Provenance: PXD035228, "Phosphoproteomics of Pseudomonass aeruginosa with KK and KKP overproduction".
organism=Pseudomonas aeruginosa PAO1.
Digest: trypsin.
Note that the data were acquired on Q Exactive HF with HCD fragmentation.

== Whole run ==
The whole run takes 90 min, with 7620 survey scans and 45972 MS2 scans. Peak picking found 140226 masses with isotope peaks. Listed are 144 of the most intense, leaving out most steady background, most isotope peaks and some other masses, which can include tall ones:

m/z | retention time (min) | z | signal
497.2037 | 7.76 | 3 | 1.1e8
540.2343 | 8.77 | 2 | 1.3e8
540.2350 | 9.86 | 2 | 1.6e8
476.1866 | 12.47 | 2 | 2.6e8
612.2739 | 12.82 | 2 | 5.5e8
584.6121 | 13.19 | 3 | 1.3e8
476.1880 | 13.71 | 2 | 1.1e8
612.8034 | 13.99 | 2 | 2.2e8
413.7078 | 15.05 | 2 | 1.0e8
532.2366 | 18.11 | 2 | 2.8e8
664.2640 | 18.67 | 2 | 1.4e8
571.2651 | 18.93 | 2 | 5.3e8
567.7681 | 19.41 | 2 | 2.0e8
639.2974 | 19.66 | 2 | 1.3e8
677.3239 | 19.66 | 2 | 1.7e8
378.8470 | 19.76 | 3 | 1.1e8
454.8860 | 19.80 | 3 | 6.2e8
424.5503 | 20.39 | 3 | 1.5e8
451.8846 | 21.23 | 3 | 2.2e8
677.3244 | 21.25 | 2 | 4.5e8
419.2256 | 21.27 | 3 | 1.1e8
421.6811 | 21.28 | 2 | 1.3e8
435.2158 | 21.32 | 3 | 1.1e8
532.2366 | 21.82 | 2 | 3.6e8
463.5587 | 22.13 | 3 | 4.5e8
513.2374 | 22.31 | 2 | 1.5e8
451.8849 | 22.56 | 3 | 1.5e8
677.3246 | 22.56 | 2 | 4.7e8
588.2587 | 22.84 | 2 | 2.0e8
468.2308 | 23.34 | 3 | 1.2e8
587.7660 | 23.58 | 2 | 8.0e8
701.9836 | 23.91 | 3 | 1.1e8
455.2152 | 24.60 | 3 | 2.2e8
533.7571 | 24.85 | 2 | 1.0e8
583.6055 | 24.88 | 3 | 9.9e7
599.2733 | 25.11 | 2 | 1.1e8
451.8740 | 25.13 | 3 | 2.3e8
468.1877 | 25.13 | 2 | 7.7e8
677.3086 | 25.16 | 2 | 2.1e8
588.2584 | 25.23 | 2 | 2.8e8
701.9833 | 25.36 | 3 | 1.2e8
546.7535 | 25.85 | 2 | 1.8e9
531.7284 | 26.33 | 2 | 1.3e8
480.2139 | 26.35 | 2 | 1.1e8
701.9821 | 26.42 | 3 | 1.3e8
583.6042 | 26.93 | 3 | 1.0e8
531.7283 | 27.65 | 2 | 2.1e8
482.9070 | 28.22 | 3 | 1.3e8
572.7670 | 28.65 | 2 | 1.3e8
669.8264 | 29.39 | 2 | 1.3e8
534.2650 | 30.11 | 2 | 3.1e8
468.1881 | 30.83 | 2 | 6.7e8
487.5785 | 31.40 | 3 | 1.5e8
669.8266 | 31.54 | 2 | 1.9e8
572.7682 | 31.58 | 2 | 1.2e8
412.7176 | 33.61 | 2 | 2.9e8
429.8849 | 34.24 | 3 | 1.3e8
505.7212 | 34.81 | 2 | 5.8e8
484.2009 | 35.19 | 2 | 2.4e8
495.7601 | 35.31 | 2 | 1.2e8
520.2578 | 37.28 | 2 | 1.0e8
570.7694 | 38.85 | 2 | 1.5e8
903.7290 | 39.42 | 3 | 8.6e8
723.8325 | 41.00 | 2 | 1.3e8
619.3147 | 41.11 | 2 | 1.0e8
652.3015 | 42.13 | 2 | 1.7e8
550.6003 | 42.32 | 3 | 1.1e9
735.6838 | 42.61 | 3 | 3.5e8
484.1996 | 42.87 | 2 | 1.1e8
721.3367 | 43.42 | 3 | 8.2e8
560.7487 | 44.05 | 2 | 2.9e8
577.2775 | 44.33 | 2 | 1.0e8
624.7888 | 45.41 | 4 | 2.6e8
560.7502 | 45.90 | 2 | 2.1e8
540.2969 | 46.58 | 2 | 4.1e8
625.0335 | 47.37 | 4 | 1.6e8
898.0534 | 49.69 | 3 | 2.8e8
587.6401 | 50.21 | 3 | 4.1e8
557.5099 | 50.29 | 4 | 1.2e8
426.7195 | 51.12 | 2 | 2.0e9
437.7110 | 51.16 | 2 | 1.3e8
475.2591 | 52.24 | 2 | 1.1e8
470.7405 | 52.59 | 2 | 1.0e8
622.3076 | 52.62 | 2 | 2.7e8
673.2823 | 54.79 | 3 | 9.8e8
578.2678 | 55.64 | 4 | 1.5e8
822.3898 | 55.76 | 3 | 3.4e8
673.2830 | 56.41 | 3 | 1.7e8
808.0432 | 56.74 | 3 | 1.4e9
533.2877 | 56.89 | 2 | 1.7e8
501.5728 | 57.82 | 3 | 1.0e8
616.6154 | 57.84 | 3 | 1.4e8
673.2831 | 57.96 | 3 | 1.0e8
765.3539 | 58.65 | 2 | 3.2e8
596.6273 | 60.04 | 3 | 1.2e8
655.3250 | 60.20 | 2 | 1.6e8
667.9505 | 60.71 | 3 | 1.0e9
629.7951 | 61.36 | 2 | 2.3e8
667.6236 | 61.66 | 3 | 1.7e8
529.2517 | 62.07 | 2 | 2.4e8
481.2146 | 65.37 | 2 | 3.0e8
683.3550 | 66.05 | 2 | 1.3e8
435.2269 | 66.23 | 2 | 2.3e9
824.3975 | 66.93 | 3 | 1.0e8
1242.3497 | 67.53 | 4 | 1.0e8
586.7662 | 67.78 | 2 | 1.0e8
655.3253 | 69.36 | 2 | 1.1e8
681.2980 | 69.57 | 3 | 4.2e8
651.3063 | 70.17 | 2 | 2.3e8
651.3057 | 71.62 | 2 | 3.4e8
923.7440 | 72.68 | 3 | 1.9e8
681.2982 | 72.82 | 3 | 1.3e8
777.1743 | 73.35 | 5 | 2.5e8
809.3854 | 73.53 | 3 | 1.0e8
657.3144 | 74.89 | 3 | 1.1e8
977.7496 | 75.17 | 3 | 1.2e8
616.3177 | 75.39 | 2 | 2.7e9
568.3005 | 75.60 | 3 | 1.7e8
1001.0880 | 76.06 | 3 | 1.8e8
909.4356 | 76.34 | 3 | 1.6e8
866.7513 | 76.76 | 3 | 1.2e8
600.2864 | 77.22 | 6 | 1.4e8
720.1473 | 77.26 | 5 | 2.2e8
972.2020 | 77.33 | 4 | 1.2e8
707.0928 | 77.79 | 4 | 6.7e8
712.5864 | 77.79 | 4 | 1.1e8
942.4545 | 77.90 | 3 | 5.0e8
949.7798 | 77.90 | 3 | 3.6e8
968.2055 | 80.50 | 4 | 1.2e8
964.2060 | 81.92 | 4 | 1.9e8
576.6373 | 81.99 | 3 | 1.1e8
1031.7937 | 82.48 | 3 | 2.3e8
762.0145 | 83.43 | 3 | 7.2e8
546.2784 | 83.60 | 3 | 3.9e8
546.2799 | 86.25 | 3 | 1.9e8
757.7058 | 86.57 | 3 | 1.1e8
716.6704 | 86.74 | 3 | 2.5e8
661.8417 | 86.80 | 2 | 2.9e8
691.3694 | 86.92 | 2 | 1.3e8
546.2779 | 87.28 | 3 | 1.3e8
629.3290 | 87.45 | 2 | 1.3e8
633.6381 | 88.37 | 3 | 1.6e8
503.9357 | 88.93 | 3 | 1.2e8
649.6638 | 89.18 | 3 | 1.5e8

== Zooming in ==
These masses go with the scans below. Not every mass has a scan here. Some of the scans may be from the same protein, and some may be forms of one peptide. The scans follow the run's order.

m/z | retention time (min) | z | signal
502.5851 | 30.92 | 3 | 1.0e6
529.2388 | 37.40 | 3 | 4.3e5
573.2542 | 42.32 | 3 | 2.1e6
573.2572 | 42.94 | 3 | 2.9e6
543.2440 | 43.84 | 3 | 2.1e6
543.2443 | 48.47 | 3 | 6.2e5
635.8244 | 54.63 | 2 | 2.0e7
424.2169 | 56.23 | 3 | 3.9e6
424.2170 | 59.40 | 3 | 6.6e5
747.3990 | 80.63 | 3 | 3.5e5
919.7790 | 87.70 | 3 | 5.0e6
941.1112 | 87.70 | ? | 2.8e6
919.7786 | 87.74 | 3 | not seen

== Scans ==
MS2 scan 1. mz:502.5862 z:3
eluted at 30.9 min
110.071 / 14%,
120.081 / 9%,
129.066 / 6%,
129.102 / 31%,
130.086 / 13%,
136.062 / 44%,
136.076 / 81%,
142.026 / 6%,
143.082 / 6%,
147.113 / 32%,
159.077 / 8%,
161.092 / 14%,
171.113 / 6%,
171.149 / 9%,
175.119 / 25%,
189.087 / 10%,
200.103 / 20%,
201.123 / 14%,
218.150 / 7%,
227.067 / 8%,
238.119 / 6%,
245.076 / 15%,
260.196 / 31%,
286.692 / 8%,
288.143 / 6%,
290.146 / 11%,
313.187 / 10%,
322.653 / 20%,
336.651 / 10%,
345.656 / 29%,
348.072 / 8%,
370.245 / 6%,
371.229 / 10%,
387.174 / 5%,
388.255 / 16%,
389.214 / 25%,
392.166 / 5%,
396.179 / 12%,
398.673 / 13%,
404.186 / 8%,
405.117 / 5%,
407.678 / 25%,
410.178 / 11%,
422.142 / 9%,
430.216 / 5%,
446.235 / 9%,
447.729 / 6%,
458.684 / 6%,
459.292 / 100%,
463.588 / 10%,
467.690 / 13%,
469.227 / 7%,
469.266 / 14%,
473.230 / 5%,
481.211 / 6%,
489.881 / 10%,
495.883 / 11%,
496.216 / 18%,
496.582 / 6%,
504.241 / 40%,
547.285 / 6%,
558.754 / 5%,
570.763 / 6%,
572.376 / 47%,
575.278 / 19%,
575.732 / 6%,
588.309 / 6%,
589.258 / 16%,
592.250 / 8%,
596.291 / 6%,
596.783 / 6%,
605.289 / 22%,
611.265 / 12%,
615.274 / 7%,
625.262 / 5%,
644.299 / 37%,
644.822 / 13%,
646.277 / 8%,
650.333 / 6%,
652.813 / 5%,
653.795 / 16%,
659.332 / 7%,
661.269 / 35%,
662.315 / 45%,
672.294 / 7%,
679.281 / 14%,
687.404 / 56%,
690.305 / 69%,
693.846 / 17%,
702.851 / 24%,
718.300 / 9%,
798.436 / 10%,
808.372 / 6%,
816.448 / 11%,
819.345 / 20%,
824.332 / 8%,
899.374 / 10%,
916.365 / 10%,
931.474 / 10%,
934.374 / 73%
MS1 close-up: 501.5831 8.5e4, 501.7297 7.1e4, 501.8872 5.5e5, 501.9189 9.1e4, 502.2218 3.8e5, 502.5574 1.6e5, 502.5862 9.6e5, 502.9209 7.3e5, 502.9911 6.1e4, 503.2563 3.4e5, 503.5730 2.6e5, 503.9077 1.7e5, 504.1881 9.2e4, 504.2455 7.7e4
Likeliest peptide: TSRTEDEDLAQIK, probability 99%
Ions assigned: 147.113 -> y1 +K; 260.196 -> y2 +I; 388.255 -> y3 +Q; 459.292 -> y4 +A; 572.376 -> y5 +L; 286.692 -> y5^2; 687.404 -> y6 +D; 816.448 -> y7 +E; 931.474 -> y8 +D; 659.332 -> y11^2 +RTE; 702.851 -> y12^2 +S; 189.087 -> b2 +TS; 446.235 -> b4 +RT; 575.278 -> b5 +E; 288.143 -> b5^2; 690.305 -> b6 +D; 345.656 -> b6^2; 819.345 -> b7 +E; 410.178 -> b7^2; 934.374 -> b8 +D; 467.690 -> b8^2; 129.102 -> y1-18; 130.086 -> y1-17; 370.245 -> y3-18; 371.229 -> y3-17; 798.436 -> y7-18; 650.333 -> y11-18^2; 693.846 -> y12-18^2; 672.294 -> b6-18; 336.651 -> b6-18^2; 916.365 -> b8-18; 458.684 -> b8-18^2; 161.092 -> a2; 547.285 -> a5; 496.582 -> parent-18^3; 200.103 -> internal AQ; 227.067 -> internal ED-18; 245.076 -> internal ED; 313.187 -> internal LAQ

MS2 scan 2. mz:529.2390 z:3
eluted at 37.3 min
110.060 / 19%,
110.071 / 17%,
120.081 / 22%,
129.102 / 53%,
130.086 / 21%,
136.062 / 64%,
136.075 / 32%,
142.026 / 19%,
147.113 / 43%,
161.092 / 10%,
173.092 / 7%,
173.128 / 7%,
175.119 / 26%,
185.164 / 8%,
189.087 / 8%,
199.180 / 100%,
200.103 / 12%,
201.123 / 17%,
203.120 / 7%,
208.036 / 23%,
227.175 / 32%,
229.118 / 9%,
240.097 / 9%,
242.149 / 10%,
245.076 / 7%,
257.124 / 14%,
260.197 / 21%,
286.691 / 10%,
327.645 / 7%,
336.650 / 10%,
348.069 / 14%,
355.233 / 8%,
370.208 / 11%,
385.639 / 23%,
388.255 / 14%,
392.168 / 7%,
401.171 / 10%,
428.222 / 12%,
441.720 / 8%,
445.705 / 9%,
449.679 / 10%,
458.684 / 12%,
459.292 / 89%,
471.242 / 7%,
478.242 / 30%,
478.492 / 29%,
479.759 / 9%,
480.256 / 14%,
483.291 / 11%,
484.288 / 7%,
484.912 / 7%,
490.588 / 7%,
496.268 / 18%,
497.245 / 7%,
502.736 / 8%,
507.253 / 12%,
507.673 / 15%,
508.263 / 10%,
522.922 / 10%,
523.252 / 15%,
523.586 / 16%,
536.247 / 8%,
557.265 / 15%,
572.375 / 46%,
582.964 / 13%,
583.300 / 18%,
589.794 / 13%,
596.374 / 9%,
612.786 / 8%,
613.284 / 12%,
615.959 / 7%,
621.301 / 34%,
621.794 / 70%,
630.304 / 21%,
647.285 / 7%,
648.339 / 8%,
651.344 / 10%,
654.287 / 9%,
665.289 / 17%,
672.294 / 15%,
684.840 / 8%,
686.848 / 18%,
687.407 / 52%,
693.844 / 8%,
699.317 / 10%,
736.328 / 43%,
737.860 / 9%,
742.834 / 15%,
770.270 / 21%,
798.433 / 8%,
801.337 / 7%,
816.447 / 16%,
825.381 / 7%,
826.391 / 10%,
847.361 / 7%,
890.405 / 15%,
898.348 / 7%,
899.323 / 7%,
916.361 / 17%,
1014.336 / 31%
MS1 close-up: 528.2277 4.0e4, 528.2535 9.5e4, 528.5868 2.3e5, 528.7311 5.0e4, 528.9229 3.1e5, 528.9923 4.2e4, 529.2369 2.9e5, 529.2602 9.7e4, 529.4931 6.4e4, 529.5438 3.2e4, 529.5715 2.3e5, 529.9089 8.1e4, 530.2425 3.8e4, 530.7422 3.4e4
Against scan 1, this peptide measures about 79.96 Da heavier. Shared peaks include scan 1's y1, y2, y3, y4, y5, y5^2, y6 and y7. Moved by the same mass, divided by the ion's charge: that scan's b6 to 770.270, b6^2 to 385.639, b8 to 1014.336, b8^2 to 507.673, y11^2 to 699.317.
Likeliest peptide: TSRT(ph)EDEDLAQIK, probability 95%
Ions assigned: 147.113 -> y1 +K; 260.197 -> y2 +I; 388.255 -> y3 +Q; 459.292 -> y4 +A; 572.375 -> y5 +L; 286.691 -> y5^2; 687.407 -> y6 +D; 816.447 -> y7 +E; 699.317 -> y11^2; 742.834 -> y12^2 +S; 189.087 -> b2 +TS; 770.270 -> b6; 385.639 -> b6^2; 1014.336 -> b8 +ED; 507.673 -> b8^2; 129.102 -> y1-18; 130.086 -> y1-17; 798.433 -> y7-18; 693.844 -> y12-98^2; 428.222 -> b4-98; 557.265 -> b5-98; 672.294 -> b6-98; 336.650 -> b6-98^2; 801.337 -> b7-98; 401.171 -> b7-98^2; 916.361 -> b8-98; 458.684 -> b8-98^2; 161.092 -> a2

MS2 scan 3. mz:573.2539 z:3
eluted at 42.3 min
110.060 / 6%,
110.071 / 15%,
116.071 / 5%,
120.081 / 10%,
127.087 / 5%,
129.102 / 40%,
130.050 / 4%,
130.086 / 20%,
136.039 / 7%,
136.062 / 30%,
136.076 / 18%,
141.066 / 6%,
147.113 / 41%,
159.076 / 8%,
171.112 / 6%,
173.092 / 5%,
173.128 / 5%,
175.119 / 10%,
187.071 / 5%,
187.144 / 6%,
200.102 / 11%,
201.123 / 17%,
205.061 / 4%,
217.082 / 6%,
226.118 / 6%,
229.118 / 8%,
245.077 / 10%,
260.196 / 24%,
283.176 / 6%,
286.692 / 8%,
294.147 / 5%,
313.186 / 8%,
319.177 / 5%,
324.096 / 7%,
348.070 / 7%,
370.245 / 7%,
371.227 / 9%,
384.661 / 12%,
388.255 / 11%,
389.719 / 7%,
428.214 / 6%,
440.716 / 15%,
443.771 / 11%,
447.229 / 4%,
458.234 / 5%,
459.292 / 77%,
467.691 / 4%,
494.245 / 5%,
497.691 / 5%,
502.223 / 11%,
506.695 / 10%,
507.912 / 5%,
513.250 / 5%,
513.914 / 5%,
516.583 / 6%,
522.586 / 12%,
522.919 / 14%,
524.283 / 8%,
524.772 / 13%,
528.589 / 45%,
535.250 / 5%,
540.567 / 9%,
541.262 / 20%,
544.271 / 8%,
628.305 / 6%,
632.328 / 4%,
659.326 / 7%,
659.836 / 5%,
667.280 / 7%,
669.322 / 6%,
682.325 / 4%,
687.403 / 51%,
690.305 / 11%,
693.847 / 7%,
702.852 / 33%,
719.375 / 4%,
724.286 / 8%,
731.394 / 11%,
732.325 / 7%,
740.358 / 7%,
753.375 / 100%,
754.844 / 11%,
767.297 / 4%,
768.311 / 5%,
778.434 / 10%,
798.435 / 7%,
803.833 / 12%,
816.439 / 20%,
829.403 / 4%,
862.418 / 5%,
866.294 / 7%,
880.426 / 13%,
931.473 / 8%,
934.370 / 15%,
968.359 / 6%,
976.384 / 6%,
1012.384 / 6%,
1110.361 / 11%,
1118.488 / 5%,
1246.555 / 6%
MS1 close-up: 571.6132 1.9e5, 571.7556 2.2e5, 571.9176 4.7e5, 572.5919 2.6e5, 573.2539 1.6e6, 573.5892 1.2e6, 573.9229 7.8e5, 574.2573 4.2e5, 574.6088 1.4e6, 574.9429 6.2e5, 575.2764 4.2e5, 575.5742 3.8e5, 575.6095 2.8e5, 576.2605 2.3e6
Likeliest peptide: MT(ph)SRTEDEDLAQIK as its M+1 isotope, probability 75% / MTS(ph)RTEDEDLAQIK as its M+1 isotope, probability 15% / MTSRT(ph)EDEDLAQIK as its M+1 isotope, probability 5%
The doubt is over which residue is modified.
Ions assigned for the first candidate: 147.113 -> y1 +K; 260.196 -> y2 +I; 388.255 -> y3 +Q; 459.292 -> y4 +A; 286.692 -> y5^2 +L; 687.403 -> y6 +D; 816.439 -> y7 +E; 931.473 -> y8 +D; 702.852 -> y12^2; 129.102 -> y1-18; 130.086 -> y1-17; 370.245 -> y3-18; 371.227 -> y3-17; 798.435 -> y7-18; 693.847 -> y12-18^2; 313.186 -> internal LAQ; 428.214 -> internal DLAQ; 502.223 -> internal RTED

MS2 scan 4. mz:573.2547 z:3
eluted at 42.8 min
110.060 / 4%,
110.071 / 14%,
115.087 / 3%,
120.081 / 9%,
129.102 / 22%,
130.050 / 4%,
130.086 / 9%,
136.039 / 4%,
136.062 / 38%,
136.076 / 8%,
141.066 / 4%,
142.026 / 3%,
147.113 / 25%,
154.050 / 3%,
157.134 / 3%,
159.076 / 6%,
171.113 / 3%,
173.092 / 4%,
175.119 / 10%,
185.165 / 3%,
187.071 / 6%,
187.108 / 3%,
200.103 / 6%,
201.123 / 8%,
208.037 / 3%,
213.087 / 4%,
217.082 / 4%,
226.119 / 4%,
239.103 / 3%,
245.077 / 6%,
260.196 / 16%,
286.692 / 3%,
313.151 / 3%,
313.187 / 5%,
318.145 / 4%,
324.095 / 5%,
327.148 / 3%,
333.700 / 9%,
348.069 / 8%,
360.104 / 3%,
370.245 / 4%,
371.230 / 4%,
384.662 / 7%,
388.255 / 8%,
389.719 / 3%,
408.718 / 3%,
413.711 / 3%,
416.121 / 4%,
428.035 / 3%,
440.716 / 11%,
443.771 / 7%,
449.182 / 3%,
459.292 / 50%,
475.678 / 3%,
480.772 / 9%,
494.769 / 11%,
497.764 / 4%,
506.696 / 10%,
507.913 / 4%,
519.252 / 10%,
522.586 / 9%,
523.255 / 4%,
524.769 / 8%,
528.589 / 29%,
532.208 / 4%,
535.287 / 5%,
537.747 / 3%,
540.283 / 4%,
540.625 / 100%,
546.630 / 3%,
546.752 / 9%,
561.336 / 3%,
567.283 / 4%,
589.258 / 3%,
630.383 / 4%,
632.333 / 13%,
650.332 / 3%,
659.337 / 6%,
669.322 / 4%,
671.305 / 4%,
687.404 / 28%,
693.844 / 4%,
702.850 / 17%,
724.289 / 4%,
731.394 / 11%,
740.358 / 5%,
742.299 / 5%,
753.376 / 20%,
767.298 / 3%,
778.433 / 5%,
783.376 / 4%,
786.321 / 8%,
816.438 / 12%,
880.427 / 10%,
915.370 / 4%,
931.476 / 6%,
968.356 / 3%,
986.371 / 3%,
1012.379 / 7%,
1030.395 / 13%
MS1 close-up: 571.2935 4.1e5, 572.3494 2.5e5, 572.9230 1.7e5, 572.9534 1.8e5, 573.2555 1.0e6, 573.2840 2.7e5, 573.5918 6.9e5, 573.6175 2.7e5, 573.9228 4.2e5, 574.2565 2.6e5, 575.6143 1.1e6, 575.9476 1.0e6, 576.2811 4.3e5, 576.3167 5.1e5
Likeliest peptide: MT(ph)SRTEDEDLAQIK as its M+1 isotope, probability 55% / MTS(ph)RTEDEDLAQIK as its M+1 isotope, probability 25% / MTSRT(ph)EDEDLAQIK as its M+1 isotope, probability 15%
The doubt is over which residue is modified.
Ions assigned for the first candidate: 147.113 -> y1 +K; 260.196 -> y2 +I; 388.255 -> y3 +Q; 459.292 -> y4 +A; 286.692 -> y5^2 +L; 687.404 -> y6 +D; 816.438 -> y7 +E; 931.476 -> y8 +D; 659.337 -> y11^2 +RTE; 702.850 -> y12^2 +S; 129.102 -> y1-18; 130.086 -> y1-17; 370.245 -> y3-18; 371.230 -> y3-17; 650.332 -> y11-18^2; 693.844 -> y12-18^2; 313.187 -> internal LAQ; 360.104 -> internal DED

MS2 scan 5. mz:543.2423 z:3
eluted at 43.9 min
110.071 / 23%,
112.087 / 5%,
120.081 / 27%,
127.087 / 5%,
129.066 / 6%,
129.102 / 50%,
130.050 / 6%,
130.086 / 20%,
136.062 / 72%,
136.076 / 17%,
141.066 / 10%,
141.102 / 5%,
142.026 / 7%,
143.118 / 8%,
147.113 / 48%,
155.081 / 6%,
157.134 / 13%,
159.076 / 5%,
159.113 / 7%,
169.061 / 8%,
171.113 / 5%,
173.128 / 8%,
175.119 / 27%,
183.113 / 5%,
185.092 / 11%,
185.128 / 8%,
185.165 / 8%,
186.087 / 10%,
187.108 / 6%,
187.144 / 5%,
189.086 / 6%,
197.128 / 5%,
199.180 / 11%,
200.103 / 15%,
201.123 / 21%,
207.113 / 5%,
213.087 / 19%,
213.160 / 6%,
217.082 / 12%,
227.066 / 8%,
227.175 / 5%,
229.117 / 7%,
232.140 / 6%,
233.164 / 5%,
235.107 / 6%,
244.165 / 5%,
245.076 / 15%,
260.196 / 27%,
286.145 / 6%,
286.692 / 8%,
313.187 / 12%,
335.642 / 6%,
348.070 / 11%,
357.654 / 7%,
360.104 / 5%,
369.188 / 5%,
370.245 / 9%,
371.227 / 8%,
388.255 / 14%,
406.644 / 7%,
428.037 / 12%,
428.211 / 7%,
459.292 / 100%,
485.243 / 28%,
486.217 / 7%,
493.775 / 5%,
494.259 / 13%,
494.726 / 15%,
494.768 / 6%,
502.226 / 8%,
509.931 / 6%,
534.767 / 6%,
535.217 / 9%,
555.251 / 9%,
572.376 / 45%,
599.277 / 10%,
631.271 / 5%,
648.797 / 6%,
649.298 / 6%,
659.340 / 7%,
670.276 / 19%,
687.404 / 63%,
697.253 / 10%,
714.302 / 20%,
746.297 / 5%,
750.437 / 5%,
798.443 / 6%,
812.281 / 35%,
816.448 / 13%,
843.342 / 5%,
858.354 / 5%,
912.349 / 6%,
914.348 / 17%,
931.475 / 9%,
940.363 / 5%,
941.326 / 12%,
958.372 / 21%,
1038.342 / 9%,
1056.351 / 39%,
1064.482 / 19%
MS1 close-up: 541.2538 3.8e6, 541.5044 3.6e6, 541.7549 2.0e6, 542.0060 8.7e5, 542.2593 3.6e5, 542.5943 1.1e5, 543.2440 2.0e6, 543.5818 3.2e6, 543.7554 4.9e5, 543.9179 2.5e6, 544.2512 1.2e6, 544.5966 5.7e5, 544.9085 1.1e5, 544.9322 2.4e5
Against scan 2, this peptide measures about 42.01 Da heavier. The peaks in common include scan 2's y1, y2, y3, y4, y5, y5^2, y6 and y7. Shifted by that mass, divided by the ion's charge: that scan's b6 to 812.281, b6^2 to 406.644, b8 to 1056.351.
Likeliest peptide: (ac)-TS(ph)RTEDEDLAQIK, probability 55% / (ac)-T(ph)SRTEDEDLAQIK, probability 40%
The doubt is over which residue is modified.
Ions assigned for the first candidate: 147.113 -> y1 +K; 260.196 -> y2 +I; 388.255 -> y3 +Q; 459.292 -> y4 +A; 572.376 -> y5 +L; 286.692 -> y5^2; 687.404 -> y6 +D; 816.448 -> y7 +E; 931.475 -> y8 +D; 659.340 -> y11^2 +RTE; 697.253 -> b5; 812.281 -> b6 +D; 406.644 -> b6^2; 941.326 -> b7 +E; 1056.351 -> b8 +D; 129.102 -> y1-18; 130.086 -> y1-17; 370.245 -> y3-18; 371.227 -> y3-17; 213.087 -> b2-98; 369.188 -> b3-98; 599.277 -> b5-98; 714.302 -> b6-98; 357.654 -> b6-98^2; 843.342 -> b7-98; 958.372 -> b8-98; 1038.342 -> b8-18; 157.134 -> internal LA-28; 185.128 -> internal LA; 200.103 -> internal AQ; 201.123 -> internal DL-28; 217.082 -> internal ED-28; 227.066 -> internal ED-18; 229.117 -> internal DL; 245.076 -> internal ED; 313.187 -> internal LAQ; 360.104 -> internal DED; 428.211 -> internal DLAQ; 502.226 -> internal RTED; 112.087 -> R-17 immonium

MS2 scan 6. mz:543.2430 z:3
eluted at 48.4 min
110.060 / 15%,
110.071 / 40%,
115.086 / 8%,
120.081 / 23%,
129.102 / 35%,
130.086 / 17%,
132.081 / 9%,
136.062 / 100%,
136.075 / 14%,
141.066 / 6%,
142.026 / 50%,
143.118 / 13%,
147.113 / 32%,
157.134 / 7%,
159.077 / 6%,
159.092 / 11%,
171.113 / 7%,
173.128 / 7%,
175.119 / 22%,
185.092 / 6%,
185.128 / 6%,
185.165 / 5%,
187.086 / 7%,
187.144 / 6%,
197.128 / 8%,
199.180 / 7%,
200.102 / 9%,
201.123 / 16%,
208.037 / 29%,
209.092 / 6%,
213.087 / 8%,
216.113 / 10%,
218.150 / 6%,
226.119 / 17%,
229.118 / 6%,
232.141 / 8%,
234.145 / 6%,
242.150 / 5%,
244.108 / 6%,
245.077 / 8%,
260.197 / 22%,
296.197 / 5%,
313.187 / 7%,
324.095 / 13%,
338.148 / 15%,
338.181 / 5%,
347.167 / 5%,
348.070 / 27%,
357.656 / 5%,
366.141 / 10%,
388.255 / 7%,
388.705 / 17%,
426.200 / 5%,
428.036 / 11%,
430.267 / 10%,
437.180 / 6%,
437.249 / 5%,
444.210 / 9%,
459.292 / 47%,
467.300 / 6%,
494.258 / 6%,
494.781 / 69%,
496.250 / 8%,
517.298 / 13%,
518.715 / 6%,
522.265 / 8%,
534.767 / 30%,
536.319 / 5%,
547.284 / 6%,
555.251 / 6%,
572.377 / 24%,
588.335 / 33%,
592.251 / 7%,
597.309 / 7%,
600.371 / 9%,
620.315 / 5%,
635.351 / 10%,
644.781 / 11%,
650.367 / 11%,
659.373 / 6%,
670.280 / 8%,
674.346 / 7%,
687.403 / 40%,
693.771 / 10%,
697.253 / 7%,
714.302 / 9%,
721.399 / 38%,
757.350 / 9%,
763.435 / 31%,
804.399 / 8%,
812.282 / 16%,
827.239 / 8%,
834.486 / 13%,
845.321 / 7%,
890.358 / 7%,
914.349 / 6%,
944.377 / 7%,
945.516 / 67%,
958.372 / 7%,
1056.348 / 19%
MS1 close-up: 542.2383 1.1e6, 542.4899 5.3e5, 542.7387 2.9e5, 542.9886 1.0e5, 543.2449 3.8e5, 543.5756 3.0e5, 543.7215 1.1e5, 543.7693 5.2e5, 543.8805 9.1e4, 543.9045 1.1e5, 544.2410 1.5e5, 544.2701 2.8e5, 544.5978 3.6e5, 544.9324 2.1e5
Likeliest peptide: (ac)-TS(ph)RTEDEDLAQIK, probability 45% / (ac)-TSRT(ph)EDEDLAQIK, probability 25% / (ac)-T(ph)SRTEDEDLAQIK, probability 25%
The doubt is over which residue is modified.
Ions assigned for the first candidate: 147.113 -> y1 +K; 260.197 -> y2 +I; 388.255 -> y3 +Q; 459.292 -> y4 +A; 572.377 -> y5 +L; 687.403 -> y6 +D; 697.253 -> b5; 812.282 -> b6 +D; 1056.348 -> b8 +ED; 129.102 -> y1-18; 130.086 -> y1-17; 213.087 -> b2-98; 714.302 -> b6-98; 357.656 -> b6-98^2; 958.372 -> b8-98

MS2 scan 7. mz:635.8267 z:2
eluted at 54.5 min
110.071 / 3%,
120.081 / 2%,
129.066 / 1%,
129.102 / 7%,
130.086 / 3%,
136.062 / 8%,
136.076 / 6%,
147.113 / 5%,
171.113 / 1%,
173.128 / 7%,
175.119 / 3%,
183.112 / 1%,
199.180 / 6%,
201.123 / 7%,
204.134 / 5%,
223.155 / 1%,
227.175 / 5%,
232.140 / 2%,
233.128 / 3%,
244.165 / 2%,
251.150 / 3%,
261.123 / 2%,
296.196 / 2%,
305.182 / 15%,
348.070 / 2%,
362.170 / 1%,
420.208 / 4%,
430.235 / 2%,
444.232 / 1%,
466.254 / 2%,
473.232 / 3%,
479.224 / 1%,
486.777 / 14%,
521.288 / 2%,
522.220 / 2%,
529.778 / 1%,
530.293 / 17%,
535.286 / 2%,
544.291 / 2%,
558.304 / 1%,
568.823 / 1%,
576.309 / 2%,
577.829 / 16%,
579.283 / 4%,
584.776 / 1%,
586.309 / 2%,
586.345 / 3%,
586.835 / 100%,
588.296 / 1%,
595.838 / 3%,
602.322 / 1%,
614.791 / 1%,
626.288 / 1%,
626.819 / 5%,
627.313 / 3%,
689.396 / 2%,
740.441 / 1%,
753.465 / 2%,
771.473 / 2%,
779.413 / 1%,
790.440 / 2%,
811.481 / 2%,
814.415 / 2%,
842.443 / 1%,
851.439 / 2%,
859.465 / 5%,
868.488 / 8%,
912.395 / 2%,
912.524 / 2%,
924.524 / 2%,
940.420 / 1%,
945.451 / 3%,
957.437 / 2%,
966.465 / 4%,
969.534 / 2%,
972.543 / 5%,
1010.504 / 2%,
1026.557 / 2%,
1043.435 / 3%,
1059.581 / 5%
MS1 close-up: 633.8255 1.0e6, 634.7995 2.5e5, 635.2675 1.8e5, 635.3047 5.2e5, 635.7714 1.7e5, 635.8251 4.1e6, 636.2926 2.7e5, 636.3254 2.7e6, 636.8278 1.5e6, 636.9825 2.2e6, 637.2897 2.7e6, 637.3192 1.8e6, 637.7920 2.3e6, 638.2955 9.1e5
Likeliest peptide: LSLS(ph)TLRDTGK, probability 95%
Ions assigned: 147.113 -> y1 +K; 204.134 -> y2 +G; 305.182 -> y3 +T; 420.208 -> y4 +D; 576.309 -> y5 +R; 689.396 -> y6 +L; 790.440 -> y7 +T; 957.437 -> y8 +S(ph); 479.224 -> y8^2; 579.283 -> y10^2 +SL; 201.123 -> b2 +LS; 851.439 -> b7; 966.465 -> b8 +D; 129.102 -> y1-18; 130.086 -> y1-17; 558.304 -> y5-18; 859.465 -> y8-98; 940.420 -> y8-17; 430.235 -> y8-98^2; 972.543 -> y9-98; 486.777 -> y9-98^2; 1059.581 -> y10-98; 530.293 -> y10-98^2; 183.112 -> b2-18; 296.196 -> b3-18; 753.465 -> b7-98; 868.488 -> b8-98; 969.534 -> b9-98; 1026.557 -> b10-98; 173.128 -> a2; 586.835 -> parent-98^2; 626.819 -> parent-18^2; 627.313 -> parent-17^2

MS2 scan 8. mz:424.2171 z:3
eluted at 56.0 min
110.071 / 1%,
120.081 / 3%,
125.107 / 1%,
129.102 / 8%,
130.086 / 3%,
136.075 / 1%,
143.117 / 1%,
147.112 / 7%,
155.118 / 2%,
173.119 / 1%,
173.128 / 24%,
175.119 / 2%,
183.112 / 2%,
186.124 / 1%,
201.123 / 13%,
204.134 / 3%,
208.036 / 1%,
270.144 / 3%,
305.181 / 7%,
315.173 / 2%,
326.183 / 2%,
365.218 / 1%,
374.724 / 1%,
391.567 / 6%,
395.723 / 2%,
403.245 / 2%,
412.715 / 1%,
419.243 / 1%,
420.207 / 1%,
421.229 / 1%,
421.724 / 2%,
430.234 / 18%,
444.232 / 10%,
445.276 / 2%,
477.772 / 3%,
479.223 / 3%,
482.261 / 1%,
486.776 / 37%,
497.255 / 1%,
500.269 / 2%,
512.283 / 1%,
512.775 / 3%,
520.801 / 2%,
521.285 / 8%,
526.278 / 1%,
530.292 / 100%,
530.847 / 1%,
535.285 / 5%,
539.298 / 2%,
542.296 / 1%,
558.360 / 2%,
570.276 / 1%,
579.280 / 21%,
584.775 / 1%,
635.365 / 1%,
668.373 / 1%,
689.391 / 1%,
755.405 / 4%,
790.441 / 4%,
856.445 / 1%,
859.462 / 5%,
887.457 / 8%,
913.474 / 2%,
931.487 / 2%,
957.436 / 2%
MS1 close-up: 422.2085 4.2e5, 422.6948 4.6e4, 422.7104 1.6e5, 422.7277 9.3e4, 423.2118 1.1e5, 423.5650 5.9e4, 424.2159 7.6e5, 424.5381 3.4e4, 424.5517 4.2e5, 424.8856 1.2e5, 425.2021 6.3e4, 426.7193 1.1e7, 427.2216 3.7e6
Same neutral mass as scan 7, in a different charge state, but 2 min later. The peaks in common include scan 7's y2, y3, y4, y6, y7, y8, y8^2 and y10^2.
Likeliest peptide: LSLS(ph)TLRDTGK, probability 99%
Ions assigned: 147.112 -> y1 +K; 204.134 -> y2 +G; 305.181 -> y3 +T; 420.207 -> y4 +D; 689.391 -> y6 +LR; 790.441 -> y7 +T; 395.723 -> y7^2; 957.436 -> y8 +S(ph); 479.223 -> y8^2; 579.280 -> y10^2 +SL; 201.123 -> b2 +LS; 129.102 -> y1-18; 130.086 -> y1-17; 186.124 -> y2-18; 859.462 -> y8-98; 430.234 -> y8-98^2; 486.776 -> y9-98^2; 530.292 -> y10-98^2; 570.276 -> y10-18^2; 183.112 -> b2-18; 173.128 -> a2

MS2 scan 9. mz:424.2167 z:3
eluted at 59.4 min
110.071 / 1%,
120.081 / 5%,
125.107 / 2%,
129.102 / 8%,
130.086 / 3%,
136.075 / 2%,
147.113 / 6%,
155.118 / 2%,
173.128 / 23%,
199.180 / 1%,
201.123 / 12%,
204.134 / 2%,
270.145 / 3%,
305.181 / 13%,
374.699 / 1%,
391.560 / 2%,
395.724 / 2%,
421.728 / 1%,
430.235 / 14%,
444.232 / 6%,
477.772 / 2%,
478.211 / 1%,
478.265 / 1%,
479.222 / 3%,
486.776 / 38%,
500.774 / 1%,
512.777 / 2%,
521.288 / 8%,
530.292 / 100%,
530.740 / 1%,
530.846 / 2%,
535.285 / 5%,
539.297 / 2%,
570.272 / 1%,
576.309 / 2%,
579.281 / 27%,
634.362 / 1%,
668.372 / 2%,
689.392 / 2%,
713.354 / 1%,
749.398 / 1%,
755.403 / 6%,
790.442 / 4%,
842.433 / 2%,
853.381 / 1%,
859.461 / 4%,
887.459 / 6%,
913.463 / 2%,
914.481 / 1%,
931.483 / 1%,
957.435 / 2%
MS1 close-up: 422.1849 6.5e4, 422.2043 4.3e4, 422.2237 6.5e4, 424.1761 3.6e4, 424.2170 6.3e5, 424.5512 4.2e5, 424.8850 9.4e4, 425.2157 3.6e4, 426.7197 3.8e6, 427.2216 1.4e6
The same precursor as scan 8, but 3 min later. Shared peaks include scan 8's y2, y3, y6, y7, y7^2, y8, y8^2 and y10^2.
Likeliest peptide: LSLS(ph)TLRDTGK, probability 99%
Ions assigned: 147.113 -> y1 +K; 204.134 -> y2 +G; 305.181 -> y3 +T; 576.309 -> y5 +RD; 689.392 -> y6 +L; 790.442 -> y7 +T; 395.724 -> y7^2; 957.435 -> y8 +S(ph); 479.222 -> y8^2; 579.281 -> y10^2 +SL; 201.123 -> b2 +LS; 129.102 -> y1-18; 130.086 -> y1-17; 859.461 -> y8-98; 430.235 -> y8-98^2; 486.776 -> y9-98^2; 530.292 -> y10-98^2; 570.272 -> y10-18^2; 173.128 -> a2; 391.560 -> parent-98^3

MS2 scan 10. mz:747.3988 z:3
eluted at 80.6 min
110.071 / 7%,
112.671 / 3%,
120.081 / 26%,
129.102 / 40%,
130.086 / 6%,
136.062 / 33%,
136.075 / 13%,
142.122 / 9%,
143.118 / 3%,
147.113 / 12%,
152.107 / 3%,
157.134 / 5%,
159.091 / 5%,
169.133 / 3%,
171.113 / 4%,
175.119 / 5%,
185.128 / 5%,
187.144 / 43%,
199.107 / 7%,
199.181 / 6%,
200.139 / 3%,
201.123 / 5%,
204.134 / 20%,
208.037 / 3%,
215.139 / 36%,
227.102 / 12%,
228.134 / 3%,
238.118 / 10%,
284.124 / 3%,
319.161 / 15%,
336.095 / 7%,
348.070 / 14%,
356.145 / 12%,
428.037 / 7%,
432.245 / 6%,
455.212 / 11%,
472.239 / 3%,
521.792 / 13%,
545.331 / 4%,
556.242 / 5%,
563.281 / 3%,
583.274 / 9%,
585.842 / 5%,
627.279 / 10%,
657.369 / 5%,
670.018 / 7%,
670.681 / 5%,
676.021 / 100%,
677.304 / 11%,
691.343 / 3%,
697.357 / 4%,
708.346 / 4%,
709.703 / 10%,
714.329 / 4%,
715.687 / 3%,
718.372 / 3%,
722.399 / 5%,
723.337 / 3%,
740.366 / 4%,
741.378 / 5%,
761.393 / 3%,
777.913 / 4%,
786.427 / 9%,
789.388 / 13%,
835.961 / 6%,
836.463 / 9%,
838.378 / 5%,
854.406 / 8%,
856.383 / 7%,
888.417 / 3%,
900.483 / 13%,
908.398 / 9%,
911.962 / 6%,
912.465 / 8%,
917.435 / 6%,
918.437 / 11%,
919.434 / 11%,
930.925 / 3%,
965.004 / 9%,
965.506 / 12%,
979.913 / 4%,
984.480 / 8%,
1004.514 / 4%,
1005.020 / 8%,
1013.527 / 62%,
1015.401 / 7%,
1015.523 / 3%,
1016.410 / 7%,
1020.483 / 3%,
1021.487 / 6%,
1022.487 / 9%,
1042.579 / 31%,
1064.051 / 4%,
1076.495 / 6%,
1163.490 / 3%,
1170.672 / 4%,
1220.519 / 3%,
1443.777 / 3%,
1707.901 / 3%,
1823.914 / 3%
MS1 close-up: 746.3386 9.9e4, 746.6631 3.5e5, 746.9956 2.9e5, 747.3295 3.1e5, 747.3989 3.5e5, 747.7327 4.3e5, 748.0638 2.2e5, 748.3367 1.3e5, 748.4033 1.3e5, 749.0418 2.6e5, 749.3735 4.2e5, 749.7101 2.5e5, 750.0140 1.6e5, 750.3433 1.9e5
Likeliest peptide: ITPEEVQSWKPGETLLLN(deam)GK, probability 99%
Ions assigned: 147.113 -> y1 +K; 204.134 -> y2 +G; 319.161 -> y3 +N(deam); 432.245 -> y4 +L; 545.331 -> y5 +L; 1042.579 -> y10; 521.792 -> y10^2; 1170.672 -> y11 +K; 585.842 -> y11^2; 1443.777 -> y13 +SW; 722.399 -> y13^2; 786.427 -> y14^2 +Q; 835.961 -> y15^2 +V; 900.483 -> y16^2 +E; 965.004 -> y17^2 +E; 1013.527 -> y18^2 +P; 676.021 -> y18^3; 1064.051 -> y19^2 +T; 709.703 -> y19^3; 215.139 -> b2 +IT; 129.102 -> y1-18; 130.086 -> y1-17; 777.913 -> y14-17^2; 1004.514 -> y18-18^2; 1005.020 -> y18-17^2; 187.144 -> a2; 284.124 -> internal PGE; 356.145 -> internal PEE; 455.212 -> internal PEEV; 583.274 -> internal PEEVQ; 159.091 -> W immonium; 836.463 -> y15^2 M+1; 965.506 -> y17^2 M+1

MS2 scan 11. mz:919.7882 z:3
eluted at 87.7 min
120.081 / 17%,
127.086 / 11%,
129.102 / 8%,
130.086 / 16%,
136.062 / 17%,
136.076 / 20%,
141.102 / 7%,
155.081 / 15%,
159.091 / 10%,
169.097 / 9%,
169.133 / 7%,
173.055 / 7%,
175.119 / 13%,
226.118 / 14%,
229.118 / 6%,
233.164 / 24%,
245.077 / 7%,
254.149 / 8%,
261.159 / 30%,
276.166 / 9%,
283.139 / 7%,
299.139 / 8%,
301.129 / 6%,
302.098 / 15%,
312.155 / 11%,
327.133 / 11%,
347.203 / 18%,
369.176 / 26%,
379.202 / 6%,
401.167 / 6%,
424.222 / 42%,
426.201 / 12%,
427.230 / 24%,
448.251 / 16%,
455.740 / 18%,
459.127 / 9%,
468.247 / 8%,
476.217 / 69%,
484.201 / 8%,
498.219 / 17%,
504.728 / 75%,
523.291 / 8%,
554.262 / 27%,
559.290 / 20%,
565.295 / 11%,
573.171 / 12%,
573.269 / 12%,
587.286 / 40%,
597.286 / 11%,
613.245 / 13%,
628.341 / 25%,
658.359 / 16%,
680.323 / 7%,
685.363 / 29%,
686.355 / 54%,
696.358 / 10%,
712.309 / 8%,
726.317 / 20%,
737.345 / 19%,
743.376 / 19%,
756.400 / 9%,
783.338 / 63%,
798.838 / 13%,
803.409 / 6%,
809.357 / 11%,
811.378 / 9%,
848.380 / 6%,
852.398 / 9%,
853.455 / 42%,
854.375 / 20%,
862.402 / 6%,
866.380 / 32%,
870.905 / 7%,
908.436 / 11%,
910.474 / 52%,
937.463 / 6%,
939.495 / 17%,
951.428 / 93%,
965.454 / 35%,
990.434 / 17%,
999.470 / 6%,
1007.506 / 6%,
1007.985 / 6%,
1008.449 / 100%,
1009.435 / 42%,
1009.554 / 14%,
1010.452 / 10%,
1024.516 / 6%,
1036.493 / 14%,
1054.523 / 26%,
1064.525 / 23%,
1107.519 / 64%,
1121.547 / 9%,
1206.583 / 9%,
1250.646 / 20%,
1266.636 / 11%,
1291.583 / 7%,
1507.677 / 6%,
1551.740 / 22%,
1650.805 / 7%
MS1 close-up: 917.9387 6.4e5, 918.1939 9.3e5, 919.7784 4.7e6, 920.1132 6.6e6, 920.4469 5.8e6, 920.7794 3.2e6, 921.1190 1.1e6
Likeliest peptide: FIYYVGPVDPVGDEVVGPAGPT(ph)TATR, probability 85% / something else, probability 15%
Ions assigned: 175.119 -> y1 +R; 276.166 -> y2 +T; 347.203 -> y3 +A; 448.251 -> y4 +T; 726.317 -> y6 +PT(ph); 783.338 -> y7 +G; 854.375 -> y8 +A; 951.428 -> y9 +P; 476.217 -> y9^2; 1008.449 -> y10 +G; 504.728 -> y10^2; 1107.519 -> y11 +V; 554.262 -> y11^2; 1206.583 -> y12 +V; 1507.677 -> y15 +GDE; 852.398 -> y17^2 +PV; 1007.985 -> y20^2 +PVD; 1036.493 -> y21^2 +G; 261.159 -> b2 +FI; 424.222 -> b3 +Y; 587.286 -> b4 +Y; 686.355 -> b5 +V; 743.376 -> b6 +G; 939.495 -> b8 +PV; 1054.523 -> b9 +D; 1250.646 -> b11 +PV; 1551.740 -> b14 +GDE; 1650.805 -> b15 +V; 628.341 -> y6-98; 685.363 -> y7-98; 756.400 -> y8-98; 853.455 -> y9-98; 427.230 -> y9-98^2; 910.474 -> y10-98; 990.434 -> y10-18; 455.740 -> y10-98^2; 803.409 -> y17-98^2; 999.470 -> y20-17^2; 233.164 -> a2; 559.290 -> a4; 658.359 -> a5; 127.086 -> internal GP-28; 141.102 -> internal PA-28; 155.081 -> internal GP; 169.097 -> internal PA; 173.055 -> internal GD; 226.118 -> internal GPA; 229.118 -> internal EV; 245.077 -> internal DE; 254.149 -> internal VGP; 283.139 -> internal GPAG; 299.139 -> internal YY-28; 302.098 -> internal GDE; 312.155 -> internal PVD; 327.133 -> internal YY; 369.176 -> internal GPVD; 401.167 -> internal VGDE; 426.201 -> internal YYV; 498.219 -> internal PVGDE; 565.295 -> internal PVDPVG; 597.286 -> internal PVGDEV; 120.081 -> F immonium; 136.076 -> Y immonium

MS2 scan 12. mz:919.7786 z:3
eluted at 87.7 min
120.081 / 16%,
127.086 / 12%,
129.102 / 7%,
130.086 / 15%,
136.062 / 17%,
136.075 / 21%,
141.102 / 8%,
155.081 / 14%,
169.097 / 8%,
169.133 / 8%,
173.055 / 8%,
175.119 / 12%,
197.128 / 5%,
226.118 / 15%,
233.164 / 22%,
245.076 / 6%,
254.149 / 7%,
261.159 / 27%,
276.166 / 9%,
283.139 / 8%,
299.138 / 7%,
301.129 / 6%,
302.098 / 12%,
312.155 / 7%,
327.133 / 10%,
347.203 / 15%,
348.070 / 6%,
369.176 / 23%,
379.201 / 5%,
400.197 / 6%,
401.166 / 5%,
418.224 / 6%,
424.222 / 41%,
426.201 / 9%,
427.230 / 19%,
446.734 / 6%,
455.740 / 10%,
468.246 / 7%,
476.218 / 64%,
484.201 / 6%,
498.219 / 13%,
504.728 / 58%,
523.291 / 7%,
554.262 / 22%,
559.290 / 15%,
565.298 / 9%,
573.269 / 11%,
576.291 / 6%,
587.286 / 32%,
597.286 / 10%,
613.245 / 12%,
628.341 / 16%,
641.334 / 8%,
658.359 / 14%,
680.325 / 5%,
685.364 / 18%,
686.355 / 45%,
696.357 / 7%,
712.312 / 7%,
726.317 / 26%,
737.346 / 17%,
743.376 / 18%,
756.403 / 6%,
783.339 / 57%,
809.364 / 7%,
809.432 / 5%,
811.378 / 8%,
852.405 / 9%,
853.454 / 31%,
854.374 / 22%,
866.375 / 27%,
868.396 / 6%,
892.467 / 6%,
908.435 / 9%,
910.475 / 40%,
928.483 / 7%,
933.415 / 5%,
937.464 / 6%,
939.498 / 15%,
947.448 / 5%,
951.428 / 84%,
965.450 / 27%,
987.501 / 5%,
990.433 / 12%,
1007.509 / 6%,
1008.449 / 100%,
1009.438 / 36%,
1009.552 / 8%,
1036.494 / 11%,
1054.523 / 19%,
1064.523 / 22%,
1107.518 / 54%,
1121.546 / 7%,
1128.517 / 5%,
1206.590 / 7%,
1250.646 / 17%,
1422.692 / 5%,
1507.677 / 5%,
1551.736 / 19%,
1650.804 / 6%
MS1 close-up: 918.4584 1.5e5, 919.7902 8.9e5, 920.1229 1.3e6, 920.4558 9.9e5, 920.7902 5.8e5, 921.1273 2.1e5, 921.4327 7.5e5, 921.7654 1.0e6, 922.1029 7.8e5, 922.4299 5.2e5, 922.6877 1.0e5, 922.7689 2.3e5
Same precursor as scan 11 and at about the same time. Recurring here: scan 11's y10, y10^2, y11, y11^2, y12, y15, y17^2 and y21^2.
Likeliest peptide: FIYYVGPVDPVGDEVVGPAGPT(ph)TATR, probability 50% / FIYYVGPVDPVGDEVVGPAGPTT(ph)ATR, probability 45%
The doubt is over which residue is modified.
Ions assigned for the first candidate: 175.119 -> y1 +R; 276.166 -> y2 +T; 347.203 -> y3 +A; 726.317 -> y6 +PT(ph)T; 783.339 -> y7 +G; 854.374 -> y8 +A; 951.428 -> y9 +P; 476.218 -> y9^2; 1008.449 -> y10 +G; 504.728 -> y10^2; 1107.518 -> y11 +V; 554.262 -> y11^2; 1206.590 -> y12 +V; 1507.677 -> y15 +GDE; 852.405 -> y17^2 +PV; 1036.494 -> y21^2; 261.159 -> b2 +FI; 424.222 -> b3 +Y; 587.286 -> b4 +Y; 686.355 -> b5 +V; 743.376 -> b6 +G; 939.498 -> b8 +PV; 1054.523 -> b9 +D; 1250.646 -> b11 +PV; 1422.692 -> b13 +GD; 1551.736 -> b14 +E; 1650.804 -> b15 +V; 628.341 -> y6-98; 685.364 -> y7-98; 756.403 -> y8-98; 853.454 -> y9-98; 933.415 -> y9-18; 427.230 -> y9-98^2; 910.475 -> y10-98; 990.433 -> y10-18; 455.740 -> y10-98^2; 987.501 -> y21-98^2; 233.164 -> a2; 559.290 -> a4; 658.359 -> a5; 127.086 -> internal GP-28; 141.102 -> internal PA-28; 155.081 -> internal GP; 169.097 -> internal PA; 169.133 -> internal PV-28; 173.055 -> internal GD; 197.128 -> internal PV; 226.118 -> internal GPA; 245.076 -> internal DE; 254.149 -> internal VGP; 283.139 -> internal GPAG; 299.138 -> internal YY-28; 302.098 -> internal GDE; 312.155 -> internal PVD; 327.133 -> internal YY; 369.176 -> internal GPVD; 401.166 -> internal VGDE; 426.201 -> internal YYV; 498.219 -> internal PVGDE; 565.298 -> internal PVDPVG; 597.286 -> internal PVGDEV; 120.081 -> F immonium; 136.075 -> Y immonium

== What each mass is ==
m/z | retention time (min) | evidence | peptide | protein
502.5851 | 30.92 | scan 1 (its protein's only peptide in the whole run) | TSRTEDEDLAQIK | Ancillary SecYEG translocon subunit (Q9HXJ6) (rests on one peptide)
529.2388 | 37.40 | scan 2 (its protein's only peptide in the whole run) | TSRT(ph)EDEDLAQIK | Ancillary SecYEG translocon subunit (Q9HXJ6) (rests on one peptide)
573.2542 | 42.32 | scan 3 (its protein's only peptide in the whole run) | MT(ph)SRTEDEDLAQIK as its M+1 isotope (site uncertain) | Ancillary SecYEG translocon subunit (Q9HXJ6) (rests on one peptide)
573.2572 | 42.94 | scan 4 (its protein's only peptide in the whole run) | MT(ph)SRTEDEDLAQIK as its M+1 isotope (site uncertain) | Ancillary SecYEG translocon subunit (Q9HXJ6) (rests on one peptide)
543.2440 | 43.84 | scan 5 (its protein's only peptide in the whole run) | (ac)-TS(ph)RTEDEDLAQIK (site uncertain) | Ancillary SecYEG translocon subunit (Q9HXJ6) (rests on one peptide)
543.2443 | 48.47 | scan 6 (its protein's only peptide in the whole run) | (ac)-TS(ph)RTEDEDLAQIK (site uncertain) | Ancillary SecYEG translocon subunit (Q9HXJ6) (rests on one peptide)
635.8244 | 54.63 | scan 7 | LSLS(ph)TLRDTGK | FHA domain-containing protein (Q9I360)
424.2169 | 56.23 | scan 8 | LSLS(ph)TLRDTGK | FHA domain-containing protein (Q9I360)
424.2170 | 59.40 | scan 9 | LSLS(ph)TLRDTGK | FHA domain-containing protein (Q9I360)
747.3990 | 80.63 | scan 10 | ITPEEVQSWKPGETLLLN(deam)GK | Fumarate hydratase class I (Q9HW68)
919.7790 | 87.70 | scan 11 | FIYYVGPVDPVGDEVVGPAGPT(ph)TATR | Fumarate hydratase class I (Q9HW68)
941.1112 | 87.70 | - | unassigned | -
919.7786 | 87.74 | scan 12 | FIYYVGPVDPVGDEVVGPAGPT(ph)TATR (site uncertain) | Fumarate hydratase class I (Q9HW68)

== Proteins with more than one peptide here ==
- Scans 1, 2, 3, 4, 5 and 6: 2 peptides of Ancillary SecYEG translocon subunit (PA3801, Q9HXJ6). These scans cover residues 1-14 of its 214 residues.
- Scans 10, 11 and 12: 2 peptides of Fumarate hydratase class I (PA4333, Q9HW68). These scans cover residues 322-341 and 371-396 of its 507 residues.